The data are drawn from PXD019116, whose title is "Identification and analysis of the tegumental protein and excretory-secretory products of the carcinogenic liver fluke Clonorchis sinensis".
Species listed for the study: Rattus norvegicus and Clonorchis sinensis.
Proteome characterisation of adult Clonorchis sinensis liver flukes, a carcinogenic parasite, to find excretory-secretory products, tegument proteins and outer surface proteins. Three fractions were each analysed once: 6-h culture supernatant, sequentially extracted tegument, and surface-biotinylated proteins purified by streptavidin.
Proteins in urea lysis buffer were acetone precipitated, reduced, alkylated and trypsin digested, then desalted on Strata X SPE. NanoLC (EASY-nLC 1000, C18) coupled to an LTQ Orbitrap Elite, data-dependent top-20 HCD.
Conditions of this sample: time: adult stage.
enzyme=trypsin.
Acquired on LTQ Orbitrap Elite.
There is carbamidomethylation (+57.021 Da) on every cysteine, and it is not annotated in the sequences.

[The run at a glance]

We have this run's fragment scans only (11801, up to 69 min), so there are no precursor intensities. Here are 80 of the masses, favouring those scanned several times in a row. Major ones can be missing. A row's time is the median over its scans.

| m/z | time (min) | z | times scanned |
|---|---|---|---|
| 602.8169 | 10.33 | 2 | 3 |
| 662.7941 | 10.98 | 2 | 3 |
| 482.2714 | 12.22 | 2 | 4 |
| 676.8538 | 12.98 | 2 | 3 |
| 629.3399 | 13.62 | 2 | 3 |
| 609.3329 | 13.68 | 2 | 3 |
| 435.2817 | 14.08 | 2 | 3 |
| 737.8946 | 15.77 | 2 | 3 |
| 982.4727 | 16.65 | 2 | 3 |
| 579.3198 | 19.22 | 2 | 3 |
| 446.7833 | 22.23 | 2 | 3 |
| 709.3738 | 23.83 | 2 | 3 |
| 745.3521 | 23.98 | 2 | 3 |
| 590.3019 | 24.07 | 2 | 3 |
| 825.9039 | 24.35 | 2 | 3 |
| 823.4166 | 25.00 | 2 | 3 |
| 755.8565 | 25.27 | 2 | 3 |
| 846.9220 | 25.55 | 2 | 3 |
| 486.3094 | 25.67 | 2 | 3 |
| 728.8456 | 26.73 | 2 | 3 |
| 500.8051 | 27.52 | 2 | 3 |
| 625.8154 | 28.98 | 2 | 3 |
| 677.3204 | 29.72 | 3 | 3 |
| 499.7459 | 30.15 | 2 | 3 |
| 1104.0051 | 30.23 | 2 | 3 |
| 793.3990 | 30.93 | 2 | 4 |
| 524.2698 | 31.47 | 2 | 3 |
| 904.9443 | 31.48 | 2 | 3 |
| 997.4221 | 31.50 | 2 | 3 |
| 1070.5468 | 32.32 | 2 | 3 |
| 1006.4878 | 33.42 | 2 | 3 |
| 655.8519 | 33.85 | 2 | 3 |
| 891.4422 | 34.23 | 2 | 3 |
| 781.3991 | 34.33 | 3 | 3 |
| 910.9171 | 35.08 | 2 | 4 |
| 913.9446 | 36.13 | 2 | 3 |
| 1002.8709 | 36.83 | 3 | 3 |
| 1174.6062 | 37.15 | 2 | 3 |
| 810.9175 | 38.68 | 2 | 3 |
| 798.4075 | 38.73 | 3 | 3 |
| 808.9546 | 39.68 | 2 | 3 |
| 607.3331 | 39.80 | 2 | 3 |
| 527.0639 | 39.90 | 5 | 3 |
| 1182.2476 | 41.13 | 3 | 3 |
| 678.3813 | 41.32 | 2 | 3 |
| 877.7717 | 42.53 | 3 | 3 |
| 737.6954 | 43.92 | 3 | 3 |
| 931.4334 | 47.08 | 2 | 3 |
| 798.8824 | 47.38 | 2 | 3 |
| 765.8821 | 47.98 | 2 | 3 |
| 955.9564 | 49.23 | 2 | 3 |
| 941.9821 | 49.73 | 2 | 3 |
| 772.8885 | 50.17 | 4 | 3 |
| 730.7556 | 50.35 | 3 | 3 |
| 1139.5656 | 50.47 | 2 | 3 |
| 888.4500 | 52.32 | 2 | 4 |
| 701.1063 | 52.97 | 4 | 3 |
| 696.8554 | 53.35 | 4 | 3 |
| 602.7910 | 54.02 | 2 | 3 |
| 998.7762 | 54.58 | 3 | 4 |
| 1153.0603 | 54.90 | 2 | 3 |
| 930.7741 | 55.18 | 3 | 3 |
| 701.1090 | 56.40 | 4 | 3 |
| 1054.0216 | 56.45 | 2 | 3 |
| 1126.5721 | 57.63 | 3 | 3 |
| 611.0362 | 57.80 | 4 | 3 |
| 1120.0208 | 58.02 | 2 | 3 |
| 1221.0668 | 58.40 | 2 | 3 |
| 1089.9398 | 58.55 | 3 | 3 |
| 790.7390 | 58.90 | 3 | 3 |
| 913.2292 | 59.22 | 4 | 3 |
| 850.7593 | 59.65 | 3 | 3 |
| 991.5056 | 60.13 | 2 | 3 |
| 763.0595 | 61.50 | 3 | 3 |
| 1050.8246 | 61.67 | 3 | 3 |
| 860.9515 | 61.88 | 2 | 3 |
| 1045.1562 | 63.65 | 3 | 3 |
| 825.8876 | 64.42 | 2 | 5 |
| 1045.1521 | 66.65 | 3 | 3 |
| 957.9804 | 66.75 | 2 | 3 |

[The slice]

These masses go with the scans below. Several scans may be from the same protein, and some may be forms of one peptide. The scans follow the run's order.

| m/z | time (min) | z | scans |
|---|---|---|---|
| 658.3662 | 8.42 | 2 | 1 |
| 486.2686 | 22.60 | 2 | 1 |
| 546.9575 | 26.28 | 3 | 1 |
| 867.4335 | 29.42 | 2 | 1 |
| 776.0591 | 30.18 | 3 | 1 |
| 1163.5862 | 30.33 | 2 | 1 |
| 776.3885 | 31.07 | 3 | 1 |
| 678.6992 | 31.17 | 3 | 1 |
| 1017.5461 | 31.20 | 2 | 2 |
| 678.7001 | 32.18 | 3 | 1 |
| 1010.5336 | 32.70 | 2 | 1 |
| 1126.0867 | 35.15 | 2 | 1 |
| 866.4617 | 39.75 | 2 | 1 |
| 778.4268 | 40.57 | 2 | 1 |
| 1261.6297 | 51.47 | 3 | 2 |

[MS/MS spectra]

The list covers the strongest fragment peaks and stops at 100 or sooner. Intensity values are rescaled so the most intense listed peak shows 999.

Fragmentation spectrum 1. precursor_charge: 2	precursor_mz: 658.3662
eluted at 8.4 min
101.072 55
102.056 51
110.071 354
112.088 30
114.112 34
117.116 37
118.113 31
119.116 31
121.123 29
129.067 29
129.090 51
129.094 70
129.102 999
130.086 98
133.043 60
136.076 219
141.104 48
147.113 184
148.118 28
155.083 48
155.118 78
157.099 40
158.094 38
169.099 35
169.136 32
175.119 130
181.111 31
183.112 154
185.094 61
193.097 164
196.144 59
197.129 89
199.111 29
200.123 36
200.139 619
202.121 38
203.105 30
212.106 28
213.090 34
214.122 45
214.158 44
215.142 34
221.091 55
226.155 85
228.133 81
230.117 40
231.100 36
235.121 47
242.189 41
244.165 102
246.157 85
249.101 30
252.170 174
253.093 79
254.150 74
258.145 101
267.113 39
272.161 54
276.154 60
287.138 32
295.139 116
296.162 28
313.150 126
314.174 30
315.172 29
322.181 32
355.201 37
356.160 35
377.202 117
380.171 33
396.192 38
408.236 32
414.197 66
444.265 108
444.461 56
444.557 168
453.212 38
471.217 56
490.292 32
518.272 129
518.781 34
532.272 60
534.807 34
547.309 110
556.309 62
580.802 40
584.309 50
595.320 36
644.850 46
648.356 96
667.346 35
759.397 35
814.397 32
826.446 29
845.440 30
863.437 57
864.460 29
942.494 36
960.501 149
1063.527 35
Interpretation: NLKPSQTGLTEK (confidence 0.99)
Peak labels:
147.113: y1+
276.154: y2+
377.202: y3+
490.292: y4+
547.309: y5+
648.356: y6+
863.437: y8+
960.501: y9+
228.133: b2+
826.446: b8+
129.102: y1-H2O+
130.086: y1-NH3+
258.145: y2-H2O+
759.397: y7-NH3+
845.440: y8-H2O+
942.494: y9-H2O+
200.139: a2+
254.150: int. TGL-H2O
272.161: int. TGL
295.139: int. PSQ-H2O
313.150: int. PSQ
414.197: int. PSQT
471.217: int. PSQTG
102.056: imm E

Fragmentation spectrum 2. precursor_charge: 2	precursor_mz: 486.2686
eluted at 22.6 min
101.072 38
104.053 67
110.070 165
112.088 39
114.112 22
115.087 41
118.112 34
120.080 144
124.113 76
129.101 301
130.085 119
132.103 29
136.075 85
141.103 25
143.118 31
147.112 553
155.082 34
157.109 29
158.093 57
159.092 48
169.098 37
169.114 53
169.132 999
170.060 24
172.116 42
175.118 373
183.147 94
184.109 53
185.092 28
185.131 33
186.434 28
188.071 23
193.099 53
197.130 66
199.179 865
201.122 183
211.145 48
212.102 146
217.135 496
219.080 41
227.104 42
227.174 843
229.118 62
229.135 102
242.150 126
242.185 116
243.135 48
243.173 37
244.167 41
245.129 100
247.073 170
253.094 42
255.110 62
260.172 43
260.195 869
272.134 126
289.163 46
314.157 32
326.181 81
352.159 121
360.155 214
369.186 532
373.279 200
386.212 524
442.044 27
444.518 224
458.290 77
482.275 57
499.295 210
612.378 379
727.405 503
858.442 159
Interpretation: LMDLLPNR (confidence 0.99)
Peak labels:
175.118: y1+
289.163: y2+
386.212: y3+
499.295: y4+
612.378: y5+
727.405: y6+
858.442: y7+
245.129: b2+
360.155: b3+
157.109: y1-H2O+
158.093: y1-NH3+
272.134: y2-NH3+
369.186: y3-NH3+
217.135: a2+
104.053: imm M

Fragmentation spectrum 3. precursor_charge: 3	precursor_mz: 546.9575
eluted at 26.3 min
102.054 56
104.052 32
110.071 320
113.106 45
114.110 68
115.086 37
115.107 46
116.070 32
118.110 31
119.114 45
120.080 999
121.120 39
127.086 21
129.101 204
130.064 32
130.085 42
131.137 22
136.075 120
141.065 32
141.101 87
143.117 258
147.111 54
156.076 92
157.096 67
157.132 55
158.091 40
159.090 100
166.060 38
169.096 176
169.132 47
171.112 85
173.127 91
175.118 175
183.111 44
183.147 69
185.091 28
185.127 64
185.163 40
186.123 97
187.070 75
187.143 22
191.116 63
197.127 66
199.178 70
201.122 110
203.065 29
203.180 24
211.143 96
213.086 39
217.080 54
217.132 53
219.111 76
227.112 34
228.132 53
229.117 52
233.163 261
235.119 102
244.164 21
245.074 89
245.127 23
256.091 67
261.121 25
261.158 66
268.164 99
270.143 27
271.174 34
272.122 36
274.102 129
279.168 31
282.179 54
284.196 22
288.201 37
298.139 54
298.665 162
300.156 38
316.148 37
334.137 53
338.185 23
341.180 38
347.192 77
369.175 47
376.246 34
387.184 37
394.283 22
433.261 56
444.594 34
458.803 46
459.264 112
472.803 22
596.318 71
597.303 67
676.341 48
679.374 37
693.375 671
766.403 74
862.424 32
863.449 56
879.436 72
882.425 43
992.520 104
Interpretation: LFADSILADPHGNLR (confidence 0.99)
Peak labels:
175.118: y1+
288.201: y2+
459.264: y4+
596.318: y5+
298.665: y5++
693.375: y6+
347.192: y6++
879.436: y8+
992.520: y9+
261.158: b2+
158.091: y1-NH3+
271.174: y2-NH3+
233.163: a2+
157.132: int. LA-CO
173.127: int. SI-CO
183.111: int. SI-H2O
185.091: int. DP-CO
185.127: int. LA
187.070: int. AD
191.116: int. FA-CO
201.122: int. SI
203.065: int. DS
213.086: int. DP
219.111: int. FA
228.132: int. NL
235.119: int. PH
256.091: int. ADS-H2O
274.102: int. ADS
298.139: int. DSI-H2O
300.156: int. LAD
316.148: int. DSI
334.137: int. FAD
387.184: int. ADSI
110.071: imm H
120.080: imm F

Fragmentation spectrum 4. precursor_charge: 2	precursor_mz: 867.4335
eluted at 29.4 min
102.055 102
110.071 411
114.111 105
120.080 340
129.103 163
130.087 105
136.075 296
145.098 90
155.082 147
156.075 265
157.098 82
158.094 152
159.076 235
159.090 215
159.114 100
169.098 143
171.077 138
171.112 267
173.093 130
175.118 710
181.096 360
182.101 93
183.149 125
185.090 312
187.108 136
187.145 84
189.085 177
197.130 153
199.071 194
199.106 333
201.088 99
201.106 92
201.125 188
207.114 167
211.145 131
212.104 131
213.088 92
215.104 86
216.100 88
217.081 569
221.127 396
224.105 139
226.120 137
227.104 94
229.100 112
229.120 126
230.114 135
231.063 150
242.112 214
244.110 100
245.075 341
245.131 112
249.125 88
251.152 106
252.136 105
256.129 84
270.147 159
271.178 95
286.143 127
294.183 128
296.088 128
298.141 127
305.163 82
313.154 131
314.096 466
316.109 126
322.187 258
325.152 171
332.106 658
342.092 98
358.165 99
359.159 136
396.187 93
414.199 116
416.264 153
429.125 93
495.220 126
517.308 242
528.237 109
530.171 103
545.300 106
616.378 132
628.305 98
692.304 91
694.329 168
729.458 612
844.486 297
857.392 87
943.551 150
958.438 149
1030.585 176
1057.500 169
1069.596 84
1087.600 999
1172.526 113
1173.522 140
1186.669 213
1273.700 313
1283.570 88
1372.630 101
Interpretation: TDDESVGSVDLVTGALR (confidence 0.99)
Peak labels:
175.118: y1+
416.264: y4+
517.308: y5+
616.378: y6+
729.458: y7+
844.486: y8+
943.551: y9+
1030.585: y10+
1087.600: y11+
1186.669: y12+
1273.700: y13+
217.081: b2+
332.106: b3+
158.094: y1-NH3+
271.178: y2-NH3+
1069.596: y11-H2O+
199.071: b2-H2O+
314.096: b3-H2O+
530.171: b5-H2O+
189.085: a2+
230.114: int. TGA
102.055: imm E

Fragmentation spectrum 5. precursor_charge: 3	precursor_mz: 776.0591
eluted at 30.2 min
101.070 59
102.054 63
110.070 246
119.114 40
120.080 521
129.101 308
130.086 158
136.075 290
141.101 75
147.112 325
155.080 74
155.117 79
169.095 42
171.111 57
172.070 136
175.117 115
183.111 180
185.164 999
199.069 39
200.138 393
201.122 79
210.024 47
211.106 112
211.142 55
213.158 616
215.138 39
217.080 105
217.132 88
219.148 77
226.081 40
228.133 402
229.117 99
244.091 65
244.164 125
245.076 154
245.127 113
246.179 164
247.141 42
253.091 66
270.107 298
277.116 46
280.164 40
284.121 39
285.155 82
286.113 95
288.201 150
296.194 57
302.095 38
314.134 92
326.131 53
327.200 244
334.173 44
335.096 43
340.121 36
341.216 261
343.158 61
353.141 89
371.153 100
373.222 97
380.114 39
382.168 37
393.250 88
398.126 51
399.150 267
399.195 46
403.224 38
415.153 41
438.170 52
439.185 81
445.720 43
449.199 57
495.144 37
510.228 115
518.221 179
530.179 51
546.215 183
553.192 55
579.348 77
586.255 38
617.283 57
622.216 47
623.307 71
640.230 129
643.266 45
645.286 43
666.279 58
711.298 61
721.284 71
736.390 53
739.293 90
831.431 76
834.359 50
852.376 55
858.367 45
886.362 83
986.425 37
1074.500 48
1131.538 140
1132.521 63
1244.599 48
Interpretation: VLNLDENGNLIGNEHDSVFVK (confidence 0.90)
Peak labels:
147.112: y1+
246.179: y2+
393.250: y3+
579.348: y5+
831.431: y7+
1131.538: y10+
213.158: b2+
327.200: b3+
129.101: y1-H2O+
130.086: y1-NH3+
185.164: a2+
285.155: int. GNL
286.113: int. NGN
334.173: int. SVF
340.121: int. HDS
341.216: int. LNL
343.158: int. NLD
399.195: int. NGNL
415.153: int. ENGN
438.170: int. GNEH
449.199: int. DSVF
102.054: imm E
110.070: imm H
120.080: imm F

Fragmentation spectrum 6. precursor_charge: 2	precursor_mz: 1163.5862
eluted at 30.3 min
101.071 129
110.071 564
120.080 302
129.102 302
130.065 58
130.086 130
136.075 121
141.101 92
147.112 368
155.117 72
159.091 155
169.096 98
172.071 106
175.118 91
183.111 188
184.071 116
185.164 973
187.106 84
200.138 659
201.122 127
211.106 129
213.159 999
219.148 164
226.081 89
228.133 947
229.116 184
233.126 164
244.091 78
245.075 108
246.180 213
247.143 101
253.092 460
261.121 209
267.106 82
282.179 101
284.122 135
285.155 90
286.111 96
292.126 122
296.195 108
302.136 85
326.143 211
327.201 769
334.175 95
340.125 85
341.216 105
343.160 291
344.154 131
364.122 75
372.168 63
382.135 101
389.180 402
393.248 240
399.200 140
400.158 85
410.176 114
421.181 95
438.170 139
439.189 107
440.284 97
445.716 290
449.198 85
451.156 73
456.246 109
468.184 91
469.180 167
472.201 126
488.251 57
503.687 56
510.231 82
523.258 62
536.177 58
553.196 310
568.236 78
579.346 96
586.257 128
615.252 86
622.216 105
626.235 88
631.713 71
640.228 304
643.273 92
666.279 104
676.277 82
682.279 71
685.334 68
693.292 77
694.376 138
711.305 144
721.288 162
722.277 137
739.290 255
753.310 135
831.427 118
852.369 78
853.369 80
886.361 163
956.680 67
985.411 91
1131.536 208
Same neutral mass as scan 5, at another charge and at about the same time. The peaks in common include scan 5's b2+, b3+, y1+, y2+, y3+, y5+, y7+ and y10+.
Interpretation: VLNLDENGNLIGNEHDSVFVK (confidence 0.99)
Peak labels:
147.112: y1+
246.180: y2+
393.248: y3+
579.346: y5+
694.376: y6+
831.427: y7+
1131.536: y10+
213.159: b2+
327.201: b3+
440.284: b4+
129.102: y1-H2O+
130.086: y1-NH3+
185.164: a2+
284.122: int. DSV-H2O
285.155: int. GNL
286.111: int. NGN
302.136: int. DSV
334.175: int. SVF
340.125: int. HDS
341.216: int. LNL
343.160: int. NLD
364.122: int. EHD-H2O
382.135: int. EHD
438.170: int. GNEH
439.189: int. HDSV
449.198: int. DSVF
456.246: int. LNLD
472.201: int. NLDE
110.071: imm H
120.080: imm F

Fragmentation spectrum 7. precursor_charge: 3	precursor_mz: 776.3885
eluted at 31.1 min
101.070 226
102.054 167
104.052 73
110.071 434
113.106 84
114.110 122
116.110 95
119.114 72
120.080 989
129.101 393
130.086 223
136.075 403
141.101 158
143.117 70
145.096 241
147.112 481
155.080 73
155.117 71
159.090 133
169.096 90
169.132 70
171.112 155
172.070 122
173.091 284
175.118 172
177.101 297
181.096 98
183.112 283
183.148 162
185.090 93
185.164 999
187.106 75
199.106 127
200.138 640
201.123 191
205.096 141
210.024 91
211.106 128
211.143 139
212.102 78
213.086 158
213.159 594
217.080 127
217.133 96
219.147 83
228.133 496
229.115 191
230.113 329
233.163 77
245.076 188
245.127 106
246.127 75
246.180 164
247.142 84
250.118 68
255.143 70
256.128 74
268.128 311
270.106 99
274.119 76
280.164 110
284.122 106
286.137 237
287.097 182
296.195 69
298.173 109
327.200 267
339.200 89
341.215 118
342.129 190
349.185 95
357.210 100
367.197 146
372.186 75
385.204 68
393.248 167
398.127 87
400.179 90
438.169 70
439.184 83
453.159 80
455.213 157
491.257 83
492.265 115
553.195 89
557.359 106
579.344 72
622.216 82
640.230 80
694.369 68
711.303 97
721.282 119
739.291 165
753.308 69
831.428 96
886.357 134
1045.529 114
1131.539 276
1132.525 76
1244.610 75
Relative to scan 6, this peptide measures about 0.99 Da heavier. Recurring here: that scan's b3+, y1+, y2+, y3+, y5+, y6+, y7+ and y10+.
Interpretation: VLNLDEN(+0.98)GNLIGNEHDSVFVK (confidence 0.70); else VLNLDENGN(+0.98)LIGNEHDSVFVK (confidence 0.15)
Peak labels under the best match:
147.112: y1+
246.180: y2+
393.248: y3+
579.344: y5+
694.369: y6+
831.428: y7+
1131.539: y10+
1244.610: y11+
213.159: b2+
327.200: b3+
129.101: y1-H2O+
130.086: y1-NH3+
185.164: a2+
287.097: int. N(+0.98)GN
341.215: int. LNL
400.179: int. N(+0.98)GNL
438.169: int. GNEH
102.054: imm E
110.071: imm H
120.080: imm F

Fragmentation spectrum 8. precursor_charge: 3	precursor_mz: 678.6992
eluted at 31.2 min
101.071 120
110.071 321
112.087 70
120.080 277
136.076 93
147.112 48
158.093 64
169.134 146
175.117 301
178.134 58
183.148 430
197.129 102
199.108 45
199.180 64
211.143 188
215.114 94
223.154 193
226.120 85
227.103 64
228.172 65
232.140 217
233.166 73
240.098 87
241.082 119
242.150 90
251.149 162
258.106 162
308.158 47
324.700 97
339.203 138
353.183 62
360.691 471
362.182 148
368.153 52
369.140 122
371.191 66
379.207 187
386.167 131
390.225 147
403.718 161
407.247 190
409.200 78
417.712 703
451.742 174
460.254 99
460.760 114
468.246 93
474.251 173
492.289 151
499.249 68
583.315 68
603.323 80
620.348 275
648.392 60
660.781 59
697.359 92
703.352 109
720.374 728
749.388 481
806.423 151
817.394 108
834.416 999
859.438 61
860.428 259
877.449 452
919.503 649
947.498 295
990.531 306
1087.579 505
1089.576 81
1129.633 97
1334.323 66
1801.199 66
Interpretation: HLRPTDNLPLQEQLFGR (confidence 0.99)
Peak labels:
175.117: y1+
232.140: y2+
379.207: y3+
492.289: y4+
620.348: y5+
749.388: y6+
877.449: y7+
990.531: y8+
1087.579: y9+
251.149: b2+
407.247: b3+
720.374: b6+
360.691: b6++
834.416: b7+
417.712: b7++
947.498: b8+
474.251: b8++
158.093: y1-NH3+
215.114: y2-NH3+
362.182: y3-NH3+
603.323: y5-NH3+
859.438: y7-H2O+
860.428: y7-NH3+
390.225: b3-NH3+
703.352: b6-NH3+
817.394: b7-NH3+
409.200: b7-NH3++
223.154: a2+
806.423: a7+
919.503: a8+
183.148: int. LP-CO
199.108: int. PT
211.143: int. LP
240.098: int. QE-H2O
242.150: int. LQ
258.106: int. QE
339.203: int. PLQ
353.183: int. LQE-H2O
368.153: int. QEQ-H2O
371.191: int. LQE
386.167: int. QEQ
468.246: int. PLQE
499.249: int. LQEQ
101.071: imm Q
110.071: imm H
112.087: imm R-NH3
120.080: imm F

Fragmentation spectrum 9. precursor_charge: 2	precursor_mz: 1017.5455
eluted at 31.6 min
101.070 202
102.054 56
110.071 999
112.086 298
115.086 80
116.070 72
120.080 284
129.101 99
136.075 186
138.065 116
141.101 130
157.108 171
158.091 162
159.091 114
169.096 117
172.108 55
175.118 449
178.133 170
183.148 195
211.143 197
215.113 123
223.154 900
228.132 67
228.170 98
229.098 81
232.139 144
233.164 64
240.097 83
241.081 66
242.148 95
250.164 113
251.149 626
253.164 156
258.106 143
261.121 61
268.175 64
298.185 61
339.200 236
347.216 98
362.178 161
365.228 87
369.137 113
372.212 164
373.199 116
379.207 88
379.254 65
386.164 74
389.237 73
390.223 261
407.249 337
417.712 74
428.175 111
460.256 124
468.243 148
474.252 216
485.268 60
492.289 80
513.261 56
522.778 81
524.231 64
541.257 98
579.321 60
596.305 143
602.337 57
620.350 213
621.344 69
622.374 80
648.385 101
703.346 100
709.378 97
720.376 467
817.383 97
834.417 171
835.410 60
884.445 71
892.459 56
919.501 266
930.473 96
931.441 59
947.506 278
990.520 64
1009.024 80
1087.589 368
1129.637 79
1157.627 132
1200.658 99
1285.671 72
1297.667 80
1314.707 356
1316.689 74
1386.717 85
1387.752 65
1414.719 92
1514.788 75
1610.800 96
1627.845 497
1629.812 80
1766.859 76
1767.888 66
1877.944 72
The same neutral mass as scan 8, in a different charge state and at about the same time. Recurring here: scan 8's b8++, y1+, y2+, y3+, y4+, y5+, y8+ and y9+.
Interpretation: HLRPTDNLPLQEQLFGR (confidence 0.99)
Peak labels:
175.118: y1+
232.139: y2+
379.207: y3+
492.289: y4+
620.350: y5+
990.520: y8+
1087.589: y9+
1200.658: y10+
1314.707: y11+
1627.845: y14+
892.459: y15++
251.149: b2+
407.249: b3+
720.376: b6+
834.417: b7+
947.506: b8+
474.252: b8++
522.778: b9++
1157.627: b10+
579.321: b10++
1414.719: b12+
930.473: b16++
157.108: y1-H2O+
158.091: y1-NH3+
215.113: y2-NH3+
362.178: y3-NH3+
1297.667: y11-NH3+
1610.800: y14-NH3+
389.237: b3-H2O+
390.223: b3-NH3+
703.346: b6-NH3+
817.383: b7-NH3+
223.154: a2+
379.254: a3+
919.501: a8+
1129.637: a10+
1009.024: p-NH3++
183.148: int. LP-CO
211.143: int. LP
228.132: int. NL
240.097: int. QE-H2O
242.148: int. LQ
258.106: int. QE
339.200: int. PLQ
386.164: int. QEQ
428.175: int. PTDN
468.243: int. PLQE
541.257: int. PTDNL
709.378: int. PLQEQL
101.070: imm Q
102.054: imm E
110.071: imm H
112.086: imm R-NH3
120.080: imm F

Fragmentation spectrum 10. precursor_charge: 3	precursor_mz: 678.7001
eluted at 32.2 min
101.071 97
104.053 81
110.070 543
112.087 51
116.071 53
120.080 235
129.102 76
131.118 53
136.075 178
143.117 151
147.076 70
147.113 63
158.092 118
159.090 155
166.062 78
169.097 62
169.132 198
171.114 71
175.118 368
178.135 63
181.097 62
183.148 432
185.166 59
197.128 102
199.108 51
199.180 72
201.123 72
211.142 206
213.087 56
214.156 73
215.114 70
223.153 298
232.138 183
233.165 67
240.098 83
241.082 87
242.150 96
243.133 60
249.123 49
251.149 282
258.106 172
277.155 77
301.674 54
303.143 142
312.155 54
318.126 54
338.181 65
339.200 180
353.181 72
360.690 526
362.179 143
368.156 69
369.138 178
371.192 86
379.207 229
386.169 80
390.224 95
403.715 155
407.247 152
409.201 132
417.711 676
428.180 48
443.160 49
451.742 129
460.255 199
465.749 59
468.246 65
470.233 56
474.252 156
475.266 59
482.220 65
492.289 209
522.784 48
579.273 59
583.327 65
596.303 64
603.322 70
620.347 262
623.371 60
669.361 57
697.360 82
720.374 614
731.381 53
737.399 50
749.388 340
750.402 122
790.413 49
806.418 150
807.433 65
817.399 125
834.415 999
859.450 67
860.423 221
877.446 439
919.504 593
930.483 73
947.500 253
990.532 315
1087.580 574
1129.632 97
The same neutral mass as scan 9, in a different charge state. Recurring here: scan 9's b16++, y1+, y2+, y3+, y4+, y5+, y8+ and y9+.
Interpretation: HLRPTDNLPLQEQLFGR (confidence 0.99)
Peak labels:
175.118: y1+
232.138: y2+
379.207: y3+
492.289: y4+
620.347: y5+
749.388: y6+
877.446: y7+
990.532: y8+
1087.580: y9+
251.149: b2+
407.247: b3+
720.374: b6+
360.690: b6++
834.415: b7+
417.711: b7++
947.500: b8+
474.252: b8++
522.784: b9++
930.483: b16++
158.092: y1-NH3+
215.114: y2-NH3+
362.179: y3-NH3+
475.266: y4-NH3+
603.322: y5-NH3+
731.381: y6-H2O+
860.423: y7-NH3+
390.224: b3-NH3+
409.201: b7-NH3++
223.153: a2+
806.418: a7+
919.504: a8+
181.097: int. PT-H2O
183.148: int. LP-CO
199.108: int. PT
211.142: int. LP
240.098: int. QE-H2O
242.150: int. LQ
258.106: int. QE
339.200: int. PLQ
353.181: int. LQE-H2O
371.192: int. LQE
470.233: int. RPTD
596.303: int. PLQEQ
101.071: imm Q
110.070: imm H
112.087: imm R-NH3
120.080: imm F

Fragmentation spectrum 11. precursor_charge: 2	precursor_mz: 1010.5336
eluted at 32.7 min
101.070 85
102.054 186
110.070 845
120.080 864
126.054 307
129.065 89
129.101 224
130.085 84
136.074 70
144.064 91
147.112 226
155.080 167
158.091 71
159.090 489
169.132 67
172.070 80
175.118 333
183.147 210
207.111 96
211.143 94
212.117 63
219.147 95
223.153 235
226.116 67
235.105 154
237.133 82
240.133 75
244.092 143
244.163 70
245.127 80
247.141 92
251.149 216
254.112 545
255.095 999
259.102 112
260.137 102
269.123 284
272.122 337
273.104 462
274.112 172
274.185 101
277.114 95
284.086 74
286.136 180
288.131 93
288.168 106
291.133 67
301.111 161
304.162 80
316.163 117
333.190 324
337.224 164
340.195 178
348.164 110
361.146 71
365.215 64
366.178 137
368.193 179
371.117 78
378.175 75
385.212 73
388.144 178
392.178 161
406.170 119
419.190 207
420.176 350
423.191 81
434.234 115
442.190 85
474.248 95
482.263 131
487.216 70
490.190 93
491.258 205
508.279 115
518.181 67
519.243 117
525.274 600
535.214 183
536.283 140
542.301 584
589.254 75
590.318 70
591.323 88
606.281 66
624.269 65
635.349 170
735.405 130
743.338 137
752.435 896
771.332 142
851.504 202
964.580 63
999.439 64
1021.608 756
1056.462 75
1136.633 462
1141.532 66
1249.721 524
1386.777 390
Interpretation: FSGNEVHLDGLVPIPGNVR (confidence 0.99)
Peak labels:
175.118: y1+
274.185: y2+
542.301: y5+
752.435: y7+
851.504: y8+
964.580: y9+
1021.608: y10+
1136.633: y11+
1249.721: y12+
1386.777: y13+
235.105: b2+
406.170: b4+
535.214: b5+
771.332: b7+
999.439: b9+
1056.462: b10+
158.091: y1-NH3+
525.274: y5-NH3+
735.405: y7-NH3+
518.181: b5-NH3+
207.111: a2+
378.175: a4+
743.338: a7+
259.102: int. SGN
269.123: int. PGN
286.136: int. LDG
301.111: int. GNE
348.164: int. EVH-H2O
365.215: int. PIPG
366.178: int. EVH
368.193: int. PGNV
388.144: int. SGNE
102.054: imm E
110.070: imm H
120.080: imm F

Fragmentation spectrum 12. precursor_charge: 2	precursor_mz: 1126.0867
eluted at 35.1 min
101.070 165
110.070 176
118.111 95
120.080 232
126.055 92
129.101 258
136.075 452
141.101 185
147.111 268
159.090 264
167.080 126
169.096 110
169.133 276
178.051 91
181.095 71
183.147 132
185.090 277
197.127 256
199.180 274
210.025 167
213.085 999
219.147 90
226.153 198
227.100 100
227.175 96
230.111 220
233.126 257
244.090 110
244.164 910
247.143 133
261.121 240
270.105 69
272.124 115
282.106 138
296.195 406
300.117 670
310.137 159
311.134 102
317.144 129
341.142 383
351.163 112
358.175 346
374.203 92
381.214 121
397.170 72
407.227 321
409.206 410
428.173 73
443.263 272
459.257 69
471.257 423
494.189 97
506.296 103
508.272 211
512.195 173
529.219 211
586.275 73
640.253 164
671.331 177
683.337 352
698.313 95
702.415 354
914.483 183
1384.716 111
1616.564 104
Interpretation: LIPDSPDQPPYIPDPVVYPK via the M+1 peak (confidence 0.90)
Peak labels:
147.111: y1+
244.164: y2+
407.227: y3+
506.296: y4+
702.415: y6+
227.175: b2+
129.101: y1-H2O+
226.153: y2-H2O+
508.272: b5-H2O+
199.180: a2+
282.106: int. PDS-H2O
296.195: int. PVV
300.117: int. PDS
310.137: int. PDP
341.142: int. PDQ
358.175: int. PPY
374.203: int. PYI
397.170: int. PDSP
409.206: int. PDPV
428.173: int. SPDQ
459.257: int. PVVY
471.257: int. PPYI
512.195: int. PDSPD
640.253: int. PDSPDQ
683.337: int. PPYIPD
698.313: int. PDQPPY
101.070: imm Q
136.075: imm Y

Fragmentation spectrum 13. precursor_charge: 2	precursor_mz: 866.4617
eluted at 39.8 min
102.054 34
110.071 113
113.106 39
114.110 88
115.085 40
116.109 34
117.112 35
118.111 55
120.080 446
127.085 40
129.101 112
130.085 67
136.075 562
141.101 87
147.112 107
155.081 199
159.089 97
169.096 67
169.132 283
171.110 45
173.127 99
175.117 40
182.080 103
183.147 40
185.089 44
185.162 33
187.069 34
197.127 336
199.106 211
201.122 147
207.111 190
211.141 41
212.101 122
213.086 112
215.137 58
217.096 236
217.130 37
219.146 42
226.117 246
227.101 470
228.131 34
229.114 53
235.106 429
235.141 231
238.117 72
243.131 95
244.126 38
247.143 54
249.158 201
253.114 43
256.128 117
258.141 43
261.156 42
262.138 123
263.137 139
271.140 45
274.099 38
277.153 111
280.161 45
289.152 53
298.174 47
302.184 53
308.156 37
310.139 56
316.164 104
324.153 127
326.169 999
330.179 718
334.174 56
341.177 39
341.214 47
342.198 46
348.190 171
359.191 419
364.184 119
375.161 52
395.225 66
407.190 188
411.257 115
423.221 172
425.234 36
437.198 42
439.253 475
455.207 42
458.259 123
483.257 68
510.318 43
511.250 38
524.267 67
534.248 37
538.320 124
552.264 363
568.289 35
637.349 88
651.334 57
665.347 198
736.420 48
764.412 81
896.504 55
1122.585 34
Interpretation: FSIYVPEPVEIVPDK (confidence 0.99)
Peak labels:
147.112: y1+
262.138: y2+
359.191: y3+
458.259: y4+
896.504: y8+
235.106: b2+
348.190: b3+
511.250: b4+
129.101: y1-H2O+
130.085: y1-NH3+
244.126: y2-H2O+
341.177: y3-H2O+
217.096: b2-H2O+
330.179: b3-H2O+
207.111: a2+
483.257: a4+
308.156: int. VPE-H2O
324.153: int. PEP
326.169: int. VPE
342.198: int. VEI
364.184: int. SIY
423.221: int. VPEP
425.234: int. IVPD
439.253: int. PVEI
538.320: int. PVEIV
552.264: int. PEPVE
665.347: int. PEPVEI
102.054: imm E
120.080: imm F
136.075: imm Y

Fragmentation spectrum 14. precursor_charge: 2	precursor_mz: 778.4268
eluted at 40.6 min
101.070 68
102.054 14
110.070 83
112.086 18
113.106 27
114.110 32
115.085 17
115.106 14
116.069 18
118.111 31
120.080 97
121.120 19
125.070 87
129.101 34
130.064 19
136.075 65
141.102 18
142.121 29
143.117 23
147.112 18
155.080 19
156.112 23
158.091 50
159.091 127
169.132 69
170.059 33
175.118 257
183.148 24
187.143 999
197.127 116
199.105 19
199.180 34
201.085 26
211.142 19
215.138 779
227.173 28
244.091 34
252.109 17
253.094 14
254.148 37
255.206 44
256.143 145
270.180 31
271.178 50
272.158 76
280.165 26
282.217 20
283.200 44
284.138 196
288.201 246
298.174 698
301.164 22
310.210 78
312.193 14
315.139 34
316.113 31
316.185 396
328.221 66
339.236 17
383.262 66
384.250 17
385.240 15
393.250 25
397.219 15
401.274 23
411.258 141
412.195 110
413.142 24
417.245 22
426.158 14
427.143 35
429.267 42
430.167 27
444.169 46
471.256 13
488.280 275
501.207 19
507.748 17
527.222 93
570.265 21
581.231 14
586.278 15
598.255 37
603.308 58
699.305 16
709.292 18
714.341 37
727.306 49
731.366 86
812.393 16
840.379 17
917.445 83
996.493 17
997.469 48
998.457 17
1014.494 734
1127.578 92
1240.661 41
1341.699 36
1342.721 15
Interpretation: TLTLLPWQDAELR (confidence 0.99)
Peak labels:
175.118: y1+
288.201: y2+
417.245: y3+
488.280: y4+
603.308: y5+
731.366: y6+
917.445: y7+
1014.494: y8+
507.748: y8++
1127.578: y9+
1240.661: y10+
1341.699: y11+
215.138: b2+
316.185: b3+
429.267: b4+
158.091: y1-NH3+
271.178: y2-NH3+
471.256: y4-NH3+
586.278: y5-NH3+
714.341: y6-NH3+
996.493: y8-H2O+
997.469: y8-NH3+
197.127: b2-H2O+
298.174: b3-H2O+
411.258: b4-H2O+
187.143: a2+
401.274: a4+
183.148: int. LP-CO
199.180: int. LL-CO
201.085: int. AE
211.142: int. LP
227.173: int. LL
244.091: int. QD
256.143: int. PW-CO
284.138: int. PW
310.210: int. LTL-H2O
316.113: int. DAE
328.221: int. LTL
397.219: int. LPW
412.195: int. PWQ
430.167: int. WQD
444.169: int. QDAE
501.207: int. WQDA
527.222: int. PWQD
598.255: int. PWQDA
101.070: imm Q
102.054: imm E
112.086: imm R-NH3
159.091: imm W

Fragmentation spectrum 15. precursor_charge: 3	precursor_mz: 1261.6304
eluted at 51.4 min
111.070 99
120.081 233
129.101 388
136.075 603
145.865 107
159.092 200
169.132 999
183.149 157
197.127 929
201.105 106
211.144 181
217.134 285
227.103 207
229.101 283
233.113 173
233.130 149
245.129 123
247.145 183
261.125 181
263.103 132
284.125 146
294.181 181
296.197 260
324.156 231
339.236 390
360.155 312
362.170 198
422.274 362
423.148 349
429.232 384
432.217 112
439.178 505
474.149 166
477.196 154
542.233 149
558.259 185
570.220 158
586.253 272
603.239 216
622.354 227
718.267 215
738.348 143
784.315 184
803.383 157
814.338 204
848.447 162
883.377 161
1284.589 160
Interpretation: YGSDFVDVIPLKPGEPEPPVKPPEDFPMIYPVVD (confidence 0.60)
Peak labels:
233.113: y2+
429.232: y4+
423.148: b4+
570.220: b5+
784.315: b7+
883.377: b8+
120.081: imm F
136.075: imm Y

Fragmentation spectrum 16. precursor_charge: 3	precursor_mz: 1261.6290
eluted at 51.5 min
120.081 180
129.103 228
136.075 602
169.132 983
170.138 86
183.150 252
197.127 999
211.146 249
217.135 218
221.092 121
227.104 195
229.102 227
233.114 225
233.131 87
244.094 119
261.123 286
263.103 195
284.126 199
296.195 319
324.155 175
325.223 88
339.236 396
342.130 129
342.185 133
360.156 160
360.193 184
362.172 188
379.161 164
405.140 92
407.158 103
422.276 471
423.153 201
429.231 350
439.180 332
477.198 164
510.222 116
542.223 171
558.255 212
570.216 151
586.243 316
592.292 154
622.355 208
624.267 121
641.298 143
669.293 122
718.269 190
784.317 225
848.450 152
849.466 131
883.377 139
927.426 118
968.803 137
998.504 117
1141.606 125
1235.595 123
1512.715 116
Interpretation: YGSDFVDVIPLKPGEPEPPVKPPEDFPMIYPVVD (confidence 0.90)
Peak labels:
233.114: y2+
429.231: y4+
592.292: y5+
221.092: b2+
423.153: b4+
570.216: b5+
669.293: b6+
784.317: b7+
883.377: b8+
405.140: b4-H2O+
542.223: a5+
641.298: a6+
284.126: int. PGE
296.195: int. PVV
324.155: int. PEP
325.223: int. PVK
339.236: int. PLK
342.130: int. PED
342.185: int. PMI
360.156: int. DFP
360.193: int. YPV
362.172: int. DFV
407.158: int. GSDF
422.276: int. PPVK
439.180: int. PPED
477.198: int. DFVD
510.222: int. PGEPE
622.355: int. PLKPGE
120.081: imm F
136.075: imm Y

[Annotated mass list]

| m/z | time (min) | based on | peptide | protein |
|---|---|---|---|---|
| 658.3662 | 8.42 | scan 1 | NLKPSQTGLTEK | Basement membrane-specific heparan sulfate proteoglycan core protein (G7YN43) |
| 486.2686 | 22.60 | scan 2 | LMDLLPNR | Basement membrane-specific heparan sulfate proteoglycan core protein (G7YN43) |
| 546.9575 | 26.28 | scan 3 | LFADSILADPHGNLR | Basement membrane-specific heparan sulfate proteoglycan core protein (G7YN43) |
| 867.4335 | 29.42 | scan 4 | TDDESVGSVDLVTGALR | Basement membrane-specific heparan sulfate proteoglycan core protein (G7YN43) |
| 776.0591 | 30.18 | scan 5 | VLNLDENGNLIGNEHDSVFVK | Basement membrane-specific heparan sulfate proteoglycan core protein (G7YN43) |
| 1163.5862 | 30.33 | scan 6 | VLNLDENGNLIGNEHDSVFVK | Basement membrane-specific heparan sulfate proteoglycan core protein (G7YN43) |
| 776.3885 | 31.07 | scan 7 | VLNLDEN(+0.98)GNLIGNEHDSVFVK (uncertain) | Basement membrane-specific heparan sulfate proteoglycan core protein (G7YN43) |
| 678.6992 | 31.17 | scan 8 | HLRPTDNLPLQEQLFGR | Basement membrane-specific heparan sulfate proteoglycan core protein (G7YN43) |
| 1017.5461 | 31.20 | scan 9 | HLRPTDNLPLQEQLFGR | Basement membrane-specific heparan sulfate proteoglycan core protein (G7YN43) |
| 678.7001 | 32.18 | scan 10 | HLRPTDNLPLQEQLFGR | Basement membrane-specific heparan sulfate proteoglycan core protein (G7YN43) |
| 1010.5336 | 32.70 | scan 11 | FSGNEVHLDGLVPIPGNVR | Basement membrane-specific heparan sulfate proteoglycan core protein (G7YN43) |
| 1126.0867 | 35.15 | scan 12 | LIPDSPDQPPYIPDPVVYPK via the M+1 peak | Basement membrane-specific heparan sulfate proteoglycan core protein (G7YN43) |
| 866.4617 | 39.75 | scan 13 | FSIYVPEPVEIVPDK | Basement membrane-specific heparan sulfate proteoglycan core protein (G7YN43) |
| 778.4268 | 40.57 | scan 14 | TLTLLPWQDAELR | Basement membrane-specific heparan sulfate proteoglycan core protein (G7YN43) |
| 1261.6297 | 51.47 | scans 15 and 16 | YGSDFVDVIPLKPGEPEPPVKPPEDFPMIYPVVD | Basement membrane-specific heparan sulfate proteoglycan core protein (G7YN43) |

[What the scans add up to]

- Scans 1, 2, 3, 4, 5, 6, 7, 8, 9, 10, 11, 12, 13, 14 and 16: 11 peptides of Basement membrane-specific heparan sulfate proteoglycan core protein (CLF_102536, G7YN43). These scans cover residues 3922-3955, 4156-4163, 4357-4377, 4418-4432, 4514-4526, 4733-4752, 4801-4836, 4855-4869, 4960-4971 and 5104-5120 of its 6814 residues. Scan 15 may belong here too.